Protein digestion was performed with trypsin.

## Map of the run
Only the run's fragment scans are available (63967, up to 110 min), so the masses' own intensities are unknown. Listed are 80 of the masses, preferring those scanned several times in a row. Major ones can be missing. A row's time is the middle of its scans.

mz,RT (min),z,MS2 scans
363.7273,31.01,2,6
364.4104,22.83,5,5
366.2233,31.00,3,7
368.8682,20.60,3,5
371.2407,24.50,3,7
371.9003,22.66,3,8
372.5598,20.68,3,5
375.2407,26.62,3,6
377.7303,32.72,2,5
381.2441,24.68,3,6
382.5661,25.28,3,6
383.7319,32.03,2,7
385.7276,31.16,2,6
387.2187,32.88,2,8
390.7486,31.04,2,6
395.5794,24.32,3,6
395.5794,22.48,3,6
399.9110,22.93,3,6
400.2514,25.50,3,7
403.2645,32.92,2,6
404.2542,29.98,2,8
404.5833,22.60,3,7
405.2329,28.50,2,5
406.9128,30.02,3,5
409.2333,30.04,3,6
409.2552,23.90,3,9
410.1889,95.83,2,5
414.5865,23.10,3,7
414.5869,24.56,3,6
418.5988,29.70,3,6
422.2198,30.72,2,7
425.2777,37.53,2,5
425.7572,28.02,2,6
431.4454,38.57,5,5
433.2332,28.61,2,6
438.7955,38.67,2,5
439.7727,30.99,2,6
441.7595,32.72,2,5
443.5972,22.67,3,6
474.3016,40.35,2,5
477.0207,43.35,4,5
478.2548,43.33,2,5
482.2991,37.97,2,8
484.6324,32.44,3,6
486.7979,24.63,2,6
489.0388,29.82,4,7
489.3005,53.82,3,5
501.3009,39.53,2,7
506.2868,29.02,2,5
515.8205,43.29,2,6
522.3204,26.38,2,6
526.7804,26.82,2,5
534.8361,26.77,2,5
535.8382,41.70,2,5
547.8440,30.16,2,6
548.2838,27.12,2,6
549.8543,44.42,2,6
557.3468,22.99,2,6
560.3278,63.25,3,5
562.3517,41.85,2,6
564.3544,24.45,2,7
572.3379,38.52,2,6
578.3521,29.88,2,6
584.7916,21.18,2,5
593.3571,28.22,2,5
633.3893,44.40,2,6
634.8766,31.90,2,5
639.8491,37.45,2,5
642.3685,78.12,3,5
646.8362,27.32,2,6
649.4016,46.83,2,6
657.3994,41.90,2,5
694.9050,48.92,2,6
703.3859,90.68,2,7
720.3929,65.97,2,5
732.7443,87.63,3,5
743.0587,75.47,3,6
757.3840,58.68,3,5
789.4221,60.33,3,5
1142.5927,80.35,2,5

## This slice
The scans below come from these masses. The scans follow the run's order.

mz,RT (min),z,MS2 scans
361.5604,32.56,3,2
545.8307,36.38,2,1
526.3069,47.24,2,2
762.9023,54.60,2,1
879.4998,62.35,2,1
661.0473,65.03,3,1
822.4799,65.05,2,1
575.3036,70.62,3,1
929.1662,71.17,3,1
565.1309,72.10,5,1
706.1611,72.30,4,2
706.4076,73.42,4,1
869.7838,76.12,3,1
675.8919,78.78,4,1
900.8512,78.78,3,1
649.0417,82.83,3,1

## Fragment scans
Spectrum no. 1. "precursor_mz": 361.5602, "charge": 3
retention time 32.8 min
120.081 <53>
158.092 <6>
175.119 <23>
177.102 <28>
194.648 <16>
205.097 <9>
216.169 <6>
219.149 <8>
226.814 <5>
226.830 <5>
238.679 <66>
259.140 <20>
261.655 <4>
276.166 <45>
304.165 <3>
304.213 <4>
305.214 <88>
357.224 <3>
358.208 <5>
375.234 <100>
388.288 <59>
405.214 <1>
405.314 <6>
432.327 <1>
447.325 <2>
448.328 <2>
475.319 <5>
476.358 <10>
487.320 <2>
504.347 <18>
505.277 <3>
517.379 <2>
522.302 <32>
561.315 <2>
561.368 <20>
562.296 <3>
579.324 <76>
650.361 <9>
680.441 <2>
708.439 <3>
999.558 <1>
Peak identities: y1 (175.12), y2 (276.17), y3 (375.23), y4 (522.30), y4 2+ (261.66), y5 (579.32), y6 (650.36), b2 (504.35), b3 (561.37), b4 (708.44), y1-NH3 (158.09), y2-NH3 (259.14), y3-H2O (357.22), y3-NH3 (358.21), y4-NH3 (505.28), y5-H2O (561.32), y5-NH3 (562.30), b2-NH3 (487.32), a1 (405.31), a4 (680.44), internal-GF-CO (177.10), internal-GF (205.10), internal-GFV (304.17), internal-GFVT (405.21), F immonium (120.08), tag ion (305.21)
Candidates, best first:
- K[TMTpro]AGFVTR	0.85
- [TMTpro]-KAGFVTR	0.10
Positional isomers that this scan does not fully resolve.

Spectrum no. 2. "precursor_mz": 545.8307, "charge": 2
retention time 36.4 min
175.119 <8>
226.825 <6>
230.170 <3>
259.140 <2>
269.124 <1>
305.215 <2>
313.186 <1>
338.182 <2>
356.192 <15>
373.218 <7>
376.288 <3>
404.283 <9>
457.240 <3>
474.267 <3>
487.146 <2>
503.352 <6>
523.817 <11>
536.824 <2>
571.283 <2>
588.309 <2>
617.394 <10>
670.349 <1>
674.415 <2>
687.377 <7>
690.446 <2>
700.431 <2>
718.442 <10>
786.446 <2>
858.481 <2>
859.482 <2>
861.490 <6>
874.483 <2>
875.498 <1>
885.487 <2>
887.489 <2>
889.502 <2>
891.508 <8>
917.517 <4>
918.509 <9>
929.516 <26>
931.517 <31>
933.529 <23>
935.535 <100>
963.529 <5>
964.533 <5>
Peak identities: y1 (175.12), y3 (373.22), y4 (474.27), y5 (588.31), y6 (687.38), b1 (404.28), b2 (503.35), b3 (617.39), b4 (718.44), y2-NH3 (259.14), y3-NH3 (356.19), y4-NH3 (457.24), y5-NH3 (571.28), y6-NH3 (670.35), b4-H2O (700.43), a1 (376.29), a4 (690.45), p-H2O 2+ (536.82), tag ion (305.22)
Candidates, best first:
- [TMTpro]-VVNTPTR	0.99

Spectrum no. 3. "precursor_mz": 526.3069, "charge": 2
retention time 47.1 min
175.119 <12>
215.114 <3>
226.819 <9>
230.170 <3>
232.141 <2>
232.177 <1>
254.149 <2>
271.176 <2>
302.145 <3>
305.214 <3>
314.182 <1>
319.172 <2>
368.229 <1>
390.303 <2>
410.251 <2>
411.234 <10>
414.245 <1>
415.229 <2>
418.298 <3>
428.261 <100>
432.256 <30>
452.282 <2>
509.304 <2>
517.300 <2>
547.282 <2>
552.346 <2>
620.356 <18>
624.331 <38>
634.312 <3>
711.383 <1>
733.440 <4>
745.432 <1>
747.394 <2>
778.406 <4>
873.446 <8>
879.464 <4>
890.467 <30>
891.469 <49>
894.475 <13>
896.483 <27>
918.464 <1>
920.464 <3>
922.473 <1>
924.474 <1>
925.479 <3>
Peak identities: y1 (175.12), y2 (232.14), y3 (319.17), y4 (432.26), y5 (547.28), y6 (634.31), b1 (418.30), b3 (620.36), b4 (733.44), y2-NH3 (215.11), y3-NH3 (302.15), y4-H2O (414.25), y4-NH3 (415.23), a1 (390.30), p-H2O 2+ (517.30), tag ion (305.21)
Candidates, best first:
- [TMTpro]-ISDLSGR	0.99

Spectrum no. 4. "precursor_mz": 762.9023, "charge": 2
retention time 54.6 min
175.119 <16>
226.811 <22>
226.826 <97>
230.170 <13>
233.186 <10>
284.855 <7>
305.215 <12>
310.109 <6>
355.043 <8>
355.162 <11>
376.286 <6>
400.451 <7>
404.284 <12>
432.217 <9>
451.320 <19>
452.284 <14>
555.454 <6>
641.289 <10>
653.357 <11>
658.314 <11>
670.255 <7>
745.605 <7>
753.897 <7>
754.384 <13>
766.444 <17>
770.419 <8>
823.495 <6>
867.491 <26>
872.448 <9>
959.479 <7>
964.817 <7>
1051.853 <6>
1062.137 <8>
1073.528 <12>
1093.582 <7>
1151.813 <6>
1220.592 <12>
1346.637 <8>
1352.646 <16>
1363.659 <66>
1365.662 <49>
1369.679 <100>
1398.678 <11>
Peak identities: y1 (175.12), y3 (432.22), y5 (658.31), y7 (872.45), y8 (959.48), y9 (1073.53), b1 (452.28), b3 (653.36), b4 (766.44), b5 (867.49), b7 (1093.58), y5-NH3 (641.29), p-H2O 2+ (753.90), p-NH3 2+ (754.38), internal-PEQ (355.16), tag ion (305.22)
Candidates, best first:
- [TMTpro]-FNSLTPEQQ[Deamidated]R	0.65
- [TMTpro]-FNSLTPEQ[Deamidated]QR	0.35
Positional isomers that this scan does not fully resolve.

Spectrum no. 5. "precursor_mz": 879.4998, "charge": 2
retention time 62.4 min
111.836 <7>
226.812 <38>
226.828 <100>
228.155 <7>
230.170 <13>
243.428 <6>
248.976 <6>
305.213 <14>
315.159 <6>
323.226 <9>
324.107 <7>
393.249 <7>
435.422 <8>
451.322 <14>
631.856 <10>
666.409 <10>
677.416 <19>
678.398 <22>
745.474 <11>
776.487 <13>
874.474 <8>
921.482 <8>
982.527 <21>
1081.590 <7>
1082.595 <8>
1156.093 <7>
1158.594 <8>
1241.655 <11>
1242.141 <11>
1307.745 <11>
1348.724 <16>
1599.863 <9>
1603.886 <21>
Peak identities: y1 (451.32), y3 (677.42), y4 (776.49), b7 (982.53), b8 (1081.59), tag ion (305.21), b8 isotope (1082.60)
Candidates, best first:
- [TMTpro]-GYGTLADVPEK[TMTpro]	0.90

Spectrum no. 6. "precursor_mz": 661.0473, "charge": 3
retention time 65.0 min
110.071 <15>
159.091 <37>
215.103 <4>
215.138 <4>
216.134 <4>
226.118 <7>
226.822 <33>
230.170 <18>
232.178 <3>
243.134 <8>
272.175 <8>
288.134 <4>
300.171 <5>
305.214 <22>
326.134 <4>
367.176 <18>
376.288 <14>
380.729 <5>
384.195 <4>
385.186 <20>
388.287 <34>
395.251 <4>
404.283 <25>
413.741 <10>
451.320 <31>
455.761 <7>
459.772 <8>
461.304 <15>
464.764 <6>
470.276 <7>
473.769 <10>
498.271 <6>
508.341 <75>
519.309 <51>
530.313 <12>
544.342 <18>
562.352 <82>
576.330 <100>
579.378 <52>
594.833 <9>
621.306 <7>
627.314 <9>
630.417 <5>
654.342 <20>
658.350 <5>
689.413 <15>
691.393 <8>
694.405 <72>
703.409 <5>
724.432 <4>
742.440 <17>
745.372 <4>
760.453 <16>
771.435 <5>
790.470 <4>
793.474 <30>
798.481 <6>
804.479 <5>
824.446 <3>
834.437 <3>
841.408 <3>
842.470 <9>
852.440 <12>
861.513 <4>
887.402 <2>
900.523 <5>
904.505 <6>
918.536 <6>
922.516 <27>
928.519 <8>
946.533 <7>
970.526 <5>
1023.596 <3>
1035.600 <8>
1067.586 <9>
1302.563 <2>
Peak identities: y1 (451.32), y2 (508.34), y3 (579.38), y4 (694.41), y5 (793.47), y6 (922.52), y7 (1035.60), b2 (562.35), b4 (760.45), b4 2+ (380.73), b5 (946.53), b5 2+ (473.77), b6 2+ (530.31), b7 2+ (594.83), y6-H2O (904.51), b2-H2O (544.34), b4-H2O (742.44), b5-H2O (928.52), b5-H2O 2+ (464.76), a5 (918.54), internal-VD (215.10), internal-LE-CO (215.14), internal-LE (243.13), internal-WL-CO (272.18), internal-TW (288.13), internal-WL (300.17), internal-PTW-H2O (367.18), internal-PTW (385.19), internal-PTWL (498.27), internal-PTWLE (627.31), W immonium (159.09), tag ion (305.21)
Candidates, best first:
- EK[TMTpro]PTWLEVDAGK[TMTpro]	0.99

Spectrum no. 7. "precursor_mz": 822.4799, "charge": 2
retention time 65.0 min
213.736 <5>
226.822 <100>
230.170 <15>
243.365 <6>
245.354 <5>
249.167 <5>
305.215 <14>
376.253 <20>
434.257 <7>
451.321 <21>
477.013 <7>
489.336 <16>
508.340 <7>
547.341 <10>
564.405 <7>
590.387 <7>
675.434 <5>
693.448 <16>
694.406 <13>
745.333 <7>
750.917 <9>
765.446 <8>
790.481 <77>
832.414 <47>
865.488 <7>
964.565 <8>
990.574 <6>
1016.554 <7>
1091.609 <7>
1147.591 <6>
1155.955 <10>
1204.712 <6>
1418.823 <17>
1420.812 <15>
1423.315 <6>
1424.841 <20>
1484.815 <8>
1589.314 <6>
Peak identities: y1 (451.32), y2 (564.41), y3 (693.45), b1 (376.25), b2 (489.34), b3 (590.39), y3-H2O (675.43), y8-CH4SO (1204.71), b7-CH4SO (1016.55), p-CH4SO 2+ (790.48), tag ion (305.22)
Candidates, best first:
- [TMTpro]-AITM[Oxidation]VDELK[TMTpro]	0.99

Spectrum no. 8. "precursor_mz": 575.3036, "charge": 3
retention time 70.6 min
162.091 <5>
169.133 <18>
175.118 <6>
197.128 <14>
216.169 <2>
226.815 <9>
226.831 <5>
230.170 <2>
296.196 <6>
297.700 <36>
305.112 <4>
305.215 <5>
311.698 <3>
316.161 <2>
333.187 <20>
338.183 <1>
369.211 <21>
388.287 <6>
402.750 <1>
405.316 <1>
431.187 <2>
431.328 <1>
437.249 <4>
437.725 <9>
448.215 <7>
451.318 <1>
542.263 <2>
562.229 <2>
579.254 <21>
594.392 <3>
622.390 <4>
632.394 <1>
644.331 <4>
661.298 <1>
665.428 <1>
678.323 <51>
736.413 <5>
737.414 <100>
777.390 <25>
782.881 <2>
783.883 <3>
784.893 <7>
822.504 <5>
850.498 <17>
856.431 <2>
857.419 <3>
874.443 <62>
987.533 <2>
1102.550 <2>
Peak identities: none made
Candidates, best first: no peptide assigned

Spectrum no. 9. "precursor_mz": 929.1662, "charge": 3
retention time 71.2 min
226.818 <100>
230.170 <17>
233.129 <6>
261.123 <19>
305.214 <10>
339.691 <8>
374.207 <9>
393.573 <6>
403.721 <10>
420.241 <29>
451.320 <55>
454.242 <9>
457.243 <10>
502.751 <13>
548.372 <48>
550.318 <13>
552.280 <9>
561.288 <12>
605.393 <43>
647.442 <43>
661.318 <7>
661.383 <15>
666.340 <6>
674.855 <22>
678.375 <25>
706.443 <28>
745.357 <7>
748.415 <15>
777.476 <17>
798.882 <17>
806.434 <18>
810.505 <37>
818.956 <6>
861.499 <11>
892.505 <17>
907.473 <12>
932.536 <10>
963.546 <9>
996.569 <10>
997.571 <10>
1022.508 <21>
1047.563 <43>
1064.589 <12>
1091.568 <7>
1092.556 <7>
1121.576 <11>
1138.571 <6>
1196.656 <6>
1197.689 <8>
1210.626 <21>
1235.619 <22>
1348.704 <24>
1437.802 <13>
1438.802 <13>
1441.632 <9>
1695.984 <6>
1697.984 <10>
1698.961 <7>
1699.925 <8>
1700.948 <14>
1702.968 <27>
Peak identities: y1 (451.32), y2 (548.37), y3 (605.39), y4 (706.44), y5 (777.48), y6 (892.51), y7 (963.55), y8 (1064.59), y11 (1437.80), b3 (550.32), b4 (678.38), b5 (806.43), b6 (907.47), b7 (1022.51), b8 (1121.58), b9 (1235.62), b10 (1348.70), y8-NH3 (1047.56), internal-PY-CO (233.13), internal-PY (261.12), internal-LPY (374.21), internal-PYITAD (661.32), tag ion (305.21), y11 isotope (1438.80)
Candidates, best first:
- [TMTpro]-SSAQQTDVNLPYITADATGPK[TMTpro]	0.99

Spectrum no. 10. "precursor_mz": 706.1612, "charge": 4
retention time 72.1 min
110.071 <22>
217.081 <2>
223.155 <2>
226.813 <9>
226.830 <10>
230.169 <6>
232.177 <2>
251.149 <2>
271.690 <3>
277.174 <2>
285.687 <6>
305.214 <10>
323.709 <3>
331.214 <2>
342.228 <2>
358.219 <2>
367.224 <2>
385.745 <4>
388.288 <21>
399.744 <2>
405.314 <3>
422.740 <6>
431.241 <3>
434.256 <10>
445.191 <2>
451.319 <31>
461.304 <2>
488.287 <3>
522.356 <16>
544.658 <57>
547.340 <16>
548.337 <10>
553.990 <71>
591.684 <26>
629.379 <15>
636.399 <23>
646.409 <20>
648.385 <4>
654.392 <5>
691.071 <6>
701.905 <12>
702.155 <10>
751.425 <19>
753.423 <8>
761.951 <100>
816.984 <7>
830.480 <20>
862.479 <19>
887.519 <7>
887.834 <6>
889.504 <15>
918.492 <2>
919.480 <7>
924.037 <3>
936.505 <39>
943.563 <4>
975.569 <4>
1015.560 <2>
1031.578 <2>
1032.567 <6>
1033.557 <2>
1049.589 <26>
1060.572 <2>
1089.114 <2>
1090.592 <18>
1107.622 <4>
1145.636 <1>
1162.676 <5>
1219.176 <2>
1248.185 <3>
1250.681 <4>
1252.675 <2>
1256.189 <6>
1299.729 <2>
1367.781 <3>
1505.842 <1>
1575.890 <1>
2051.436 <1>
Peak identities: y1 (451.32), y2 (522.36), y3 (636.40), y4 (751.43), y6 (936.51), y7 (1049.59), y8 (1162.68), y9 (1299.73), y11 2+ (924.04), b1 (434.26), b2 (547.34), b3 (646.41), b5 (862.48), b6 (975.57), b7 (1090.59), b8 2+ (761.95), b9 2+ (830.48), b9 3+ (553.99), b10 3+ (591.68), b11 2+ (943.56), b11 3+ (629.38), b12 3+ (648.39), b13 3+ (691.07), y5-H2O 2+ (431.24), y6-H2O (918.49), y6-NH3 (919.48), y7-H2O (1031.58), y7-NH3 (1032.57), y8-NH3 (1145.64), p-NH3 4+ (701.91), internal-SE (217.08), internal-HI-CO (223.16), internal-HI (251.15), internal-SELD (445.19), internal-DK[TMTpro] (548.34), H immonium (110.07), tag ion (305.21), p-NH3 4+ isotope (702.16)
Candidates, best first:
- [TMTpro]-EIVSELDK[TMTpro]HIIGQDNAK[TMTpro]	0.99

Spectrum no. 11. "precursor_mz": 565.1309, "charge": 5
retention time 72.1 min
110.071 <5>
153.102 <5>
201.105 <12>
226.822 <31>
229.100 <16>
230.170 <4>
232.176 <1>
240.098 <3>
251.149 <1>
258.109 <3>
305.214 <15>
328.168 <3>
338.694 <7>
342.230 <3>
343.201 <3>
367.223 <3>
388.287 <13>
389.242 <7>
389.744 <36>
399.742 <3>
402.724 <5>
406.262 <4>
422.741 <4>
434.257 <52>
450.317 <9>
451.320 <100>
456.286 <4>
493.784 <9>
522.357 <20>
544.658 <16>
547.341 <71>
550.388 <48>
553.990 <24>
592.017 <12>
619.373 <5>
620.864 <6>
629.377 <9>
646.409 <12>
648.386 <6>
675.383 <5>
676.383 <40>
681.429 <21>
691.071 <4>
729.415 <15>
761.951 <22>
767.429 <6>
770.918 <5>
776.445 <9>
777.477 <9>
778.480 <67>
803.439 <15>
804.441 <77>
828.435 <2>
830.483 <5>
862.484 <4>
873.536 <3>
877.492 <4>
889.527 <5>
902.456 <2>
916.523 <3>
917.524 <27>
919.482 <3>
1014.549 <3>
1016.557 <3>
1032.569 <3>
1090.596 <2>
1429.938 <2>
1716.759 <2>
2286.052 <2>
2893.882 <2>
Same neutral mass as scan 10, at another charge and at about the same time. Shared peaks include that scan's b8 2+, b9 2+, b9 3+, b11 3+, b12 3+, b13 3+, y1 and y2.
Peak identities: y1 (451.32), y2 (522.36), b1 (434.26), b2 (547.34), b3 (646.41), b5 (862.48), b7 (1090.60), b8 2+ (761.95), b9 2+ (830.48), b9 3+ (553.99), b11 3+ (629.38), b12 3+ (648.39), b13 3+ (691.07), b14 3+ (729.42), b15 3+ (767.43), y3-NH3 (619.37), y6-NH3 (919.48), y7-NH3 (1032.57), a1 (406.26), H immonium (110.07), tag ion (305.21)
Candidates, best first:
- [TMTpro]-EIVSELDK[TMTpro]HIIGQDNAK[TMTpro]	0.99
Another precursor seems to contribute: [TMTpro]-EIEQLPMVK[TMTpro], 3+, precursor 565.67. Ions: y2 (550.39), b3 (676.38), y3 (681.43), y4 (778.48), b4 (804.44), b5 (917.52)

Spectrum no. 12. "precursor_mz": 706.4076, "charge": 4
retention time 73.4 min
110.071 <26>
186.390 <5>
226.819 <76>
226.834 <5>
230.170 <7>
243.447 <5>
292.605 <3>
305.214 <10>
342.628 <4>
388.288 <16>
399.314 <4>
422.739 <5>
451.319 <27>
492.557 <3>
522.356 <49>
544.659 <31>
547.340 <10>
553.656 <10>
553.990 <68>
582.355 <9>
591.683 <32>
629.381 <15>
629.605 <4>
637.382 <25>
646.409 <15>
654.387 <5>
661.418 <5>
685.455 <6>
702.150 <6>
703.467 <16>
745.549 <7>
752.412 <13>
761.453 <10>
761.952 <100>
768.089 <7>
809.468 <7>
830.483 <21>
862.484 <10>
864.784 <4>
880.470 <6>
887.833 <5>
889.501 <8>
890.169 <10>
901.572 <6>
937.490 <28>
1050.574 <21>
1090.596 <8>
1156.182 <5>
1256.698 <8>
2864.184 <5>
Compared with scan 11, this peptide measures about 0.98 Da heavier. Shared peaks include scan 11's b5, b7, b8 2+, b9 2+, b9 3+, b11 3+, y1 and y2.
Peak identities: y1 (451.32), y2 (522.36), y3 (637.38), y4 (752.41), y5 (880.47), y6 (937.49), y7 (1050.57), y12 3+ (654.39), b2 (547.34), b3 (646.41), b5 (862.48), b7 (1090.60), b8 2+ (761.95), b9 2+ (830.48), b9 3+ (553.99), b10 3+ (591.68), b11 3+ (629.38), p-NH3 4+ (702.15), internal-LDK[TMTpro] (661.42), H immonium (110.07), tag ion (305.21)
Candidates, best first:
- [TMTpro]-EIVSELDK[TMTpro]HIIGQDN[Deamidated]AK[TMTpro]	0.99

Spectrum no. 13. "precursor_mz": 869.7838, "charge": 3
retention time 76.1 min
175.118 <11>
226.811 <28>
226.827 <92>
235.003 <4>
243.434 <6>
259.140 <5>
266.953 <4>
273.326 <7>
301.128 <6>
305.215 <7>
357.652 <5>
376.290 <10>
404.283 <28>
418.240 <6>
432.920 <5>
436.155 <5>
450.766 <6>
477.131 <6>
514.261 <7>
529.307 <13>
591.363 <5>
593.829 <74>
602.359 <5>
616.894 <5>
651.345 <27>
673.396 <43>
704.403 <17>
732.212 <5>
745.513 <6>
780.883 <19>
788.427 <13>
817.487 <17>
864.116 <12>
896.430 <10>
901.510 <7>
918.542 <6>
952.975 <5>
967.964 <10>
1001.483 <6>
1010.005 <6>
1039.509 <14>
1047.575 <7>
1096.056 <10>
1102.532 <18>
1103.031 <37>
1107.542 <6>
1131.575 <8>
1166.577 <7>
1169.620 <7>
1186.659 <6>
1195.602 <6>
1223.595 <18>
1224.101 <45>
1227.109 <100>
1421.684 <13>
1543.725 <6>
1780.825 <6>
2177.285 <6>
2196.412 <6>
Peak identities: y1 (175.12), y4 (418.24), y6 (602.36), y7 (673.40), y8 (788.43), y9 (901.51), y10 2+ (529.31), y11 (1186.66), y11 2+ (593.83), y12 2+ (651.35), y15 2+ (780.88), y20 2+ (1102.53), b1 (404.28), b3 (704.40), b4 (817.49), b5 (918.54), b6 (1047.58), b10 (1421.68), b14 2+ (967.96), b19 2+ (1166.58), y2-NH3 (259.14), y11-NH3 (1169.62), y15-NH3 (1543.73), a1 (376.29), p-NH3 3+ (864.12), internal-WN (301.13), internal-DERI (514.26), tag ion (305.22), y20 2+ isotope (1103.03)
Candidates, best first:
- [TMTpro]-VWNITEGSDDERIDAAIAATR	0.99

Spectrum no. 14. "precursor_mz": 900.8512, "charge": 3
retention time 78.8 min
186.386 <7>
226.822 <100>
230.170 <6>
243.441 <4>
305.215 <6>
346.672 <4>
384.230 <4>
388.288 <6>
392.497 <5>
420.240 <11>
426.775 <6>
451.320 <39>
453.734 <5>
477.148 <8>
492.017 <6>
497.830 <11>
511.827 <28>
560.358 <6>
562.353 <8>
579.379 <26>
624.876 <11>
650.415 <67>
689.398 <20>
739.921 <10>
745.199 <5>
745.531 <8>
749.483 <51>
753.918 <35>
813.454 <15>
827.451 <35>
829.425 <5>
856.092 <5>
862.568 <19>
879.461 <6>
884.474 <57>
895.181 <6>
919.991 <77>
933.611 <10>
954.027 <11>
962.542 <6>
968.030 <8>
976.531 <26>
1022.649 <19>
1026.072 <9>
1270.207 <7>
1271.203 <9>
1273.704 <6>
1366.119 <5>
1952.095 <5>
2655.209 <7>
Peak identities: y1 (451.32), y2 (579.38), y3 (650.42), y4 (749.48), y5 (862.57), y6 (933.61), b1 (420.24), b2 2+ (426.78), b4 (1022.65), b4 2+ (511.83), b5 2+ (560.36), b6 2+ (624.88), b7 2+ (689.40), b8 2+ (753.92), b9 2+ (827.45), b10 2+ (884.47), b11 2+ (919.99), b12 2+ (976.53), b13 2+ (1026.07), y2-NH3 (562.35), b12-NH3 2+ (968.03), p-NH3 3+ (895.18), tag ion (305.22)
Candidates, best first:
- [TMTpro]-DK[TMTpro]GLPEEEFNALVAQK[TMTpro]	0.99

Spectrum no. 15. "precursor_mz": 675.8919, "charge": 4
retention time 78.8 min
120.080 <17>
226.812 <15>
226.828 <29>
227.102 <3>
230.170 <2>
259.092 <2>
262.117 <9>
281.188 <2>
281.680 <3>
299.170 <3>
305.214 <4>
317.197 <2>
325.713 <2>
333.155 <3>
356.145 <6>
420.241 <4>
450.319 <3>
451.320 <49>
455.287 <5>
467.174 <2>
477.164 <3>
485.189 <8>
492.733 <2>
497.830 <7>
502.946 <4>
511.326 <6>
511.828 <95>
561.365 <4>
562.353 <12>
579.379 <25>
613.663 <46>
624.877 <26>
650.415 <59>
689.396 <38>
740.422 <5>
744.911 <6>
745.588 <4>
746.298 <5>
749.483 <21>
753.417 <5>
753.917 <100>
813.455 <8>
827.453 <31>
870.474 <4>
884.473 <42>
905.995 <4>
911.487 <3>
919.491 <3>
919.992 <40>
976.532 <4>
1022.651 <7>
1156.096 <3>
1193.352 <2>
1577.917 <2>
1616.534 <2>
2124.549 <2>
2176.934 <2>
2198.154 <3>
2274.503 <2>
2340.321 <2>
The same neutral mass as scan 14, at another charge and at about the same time. The peaks in common include scan 14's b9 2+, b10 2+, b11 2+, b12 2+, y1, y2, y3 and y4.
Peak identities: y1 (451.32), y2 (579.38), y3 (650.42), y3 2+ (325.71), y4 (749.48), b1 (420.24), b3 2+ (455.29), b4 (1022.65), b4 2+ (511.83), b6 2+ (624.88), b7 2+ (689.40), b8 2+ (753.92), b9 2+ (827.45), b10 2+ (884.47), b11 2+ (919.99), b12 2+ (976.53), y2-H2O (561.37), y2-NH3 (562.35), y2-NH3 2+ (281.68), y3-NH3 2+ (317.20), b8-H2O 2+ (744.91), b11-NH3 2+ (911.49), internal-PE (227.10), internal-EE (259.09), internal-FN (262.12), internal-NAL (299.17), internal-FNA (333.16), internal-PEE (356.15), internal-PEEE (485.19), internal-PEEEFN (746.30), F immonium (120.08), tag ion (305.21)
Candidates, best first:
- [TMTpro]-DK[TMTpro]GLPEEEFNALVAQK[TMTpro]	0.99

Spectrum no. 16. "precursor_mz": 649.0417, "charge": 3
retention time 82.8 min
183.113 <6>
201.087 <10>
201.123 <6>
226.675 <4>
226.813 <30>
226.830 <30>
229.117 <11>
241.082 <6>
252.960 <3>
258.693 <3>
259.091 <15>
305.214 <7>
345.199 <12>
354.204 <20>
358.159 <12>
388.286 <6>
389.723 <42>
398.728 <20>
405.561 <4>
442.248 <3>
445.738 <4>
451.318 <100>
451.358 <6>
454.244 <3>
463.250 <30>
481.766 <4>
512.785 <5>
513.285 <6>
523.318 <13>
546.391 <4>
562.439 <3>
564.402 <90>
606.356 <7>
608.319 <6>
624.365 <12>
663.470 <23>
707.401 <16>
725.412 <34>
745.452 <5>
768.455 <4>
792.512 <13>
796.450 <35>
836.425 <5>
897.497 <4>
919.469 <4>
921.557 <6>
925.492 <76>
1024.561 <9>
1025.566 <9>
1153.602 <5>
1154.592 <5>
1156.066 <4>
Peak identities: y1 (451.32), y2 (564.40), y3 (663.47), y4 (792.51), y5 (921.56), b2 (523.32), b3 (624.37), b4 (725.41), b5 (796.45), b6 (925.49), b7 (1024.56), b8 (1153.60), y2-H2O (546.39), b3-H2O (606.36), b4-H2O (707.40), a5 (768.46), a6 (897.50), internal-AE (201.09), internal-EV-CO (201.12), internal-EV (229.12), internal-EE-H2O (241.08), internal-EE (259.09), internal-EVE (358.16), tag ion (305.21), b7 isotope (1025.57)
Candidates, best first:
- [TMTpro]-AFTTAEVEEVLK[TMTpro]	0.99

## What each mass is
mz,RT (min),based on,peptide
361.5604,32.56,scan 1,K[TMTpro]AGFVTR (site uncertain)
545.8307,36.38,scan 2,[TMTpro]-VVNTPTR
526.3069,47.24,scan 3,[TMTpro]-ISDLSGR
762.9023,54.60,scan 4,[TMTpro]-FNSLTPEQQ[Deamidated]R (site uncertain)
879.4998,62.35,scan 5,[TMTpro]-GYGTLADVPEK[TMTpro]
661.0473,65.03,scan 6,EK[TMTpro]PTWLEVDAGK[TMTpro]
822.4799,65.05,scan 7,[TMTpro]-AITM[Oxidation]VDELK[TMTpro]
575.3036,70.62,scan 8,unknown
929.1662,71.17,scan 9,[TMTpro]-SSAQQTDVNLPYITADATGPK[TMTpro]
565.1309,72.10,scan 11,[TMTpro]-EIVSELDK[TMTpro]HIIGQDNAK[TMTpro]
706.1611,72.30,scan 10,[TMTpro]-EIVSELDK[TMTpro]HIIGQDNAK[TMTpro]
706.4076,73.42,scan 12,[TMTpro]-EIVSELDK[TMTpro]HIIGQDN[Deamidated]AK[TMTpro]
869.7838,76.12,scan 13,[TMTpro]-VWNITEGSDDERIDAAIAATR
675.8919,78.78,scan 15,[TMTpro]-DK[TMTpro]GLPEEEFNALVAQK[TMTpro]
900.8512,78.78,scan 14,[TMTpro]-DK[TMTpro]GLPEEEFNALVAQK[TMTpro]
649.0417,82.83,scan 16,[TMTpro]-AFTTAEVEEVLK[TMTpro]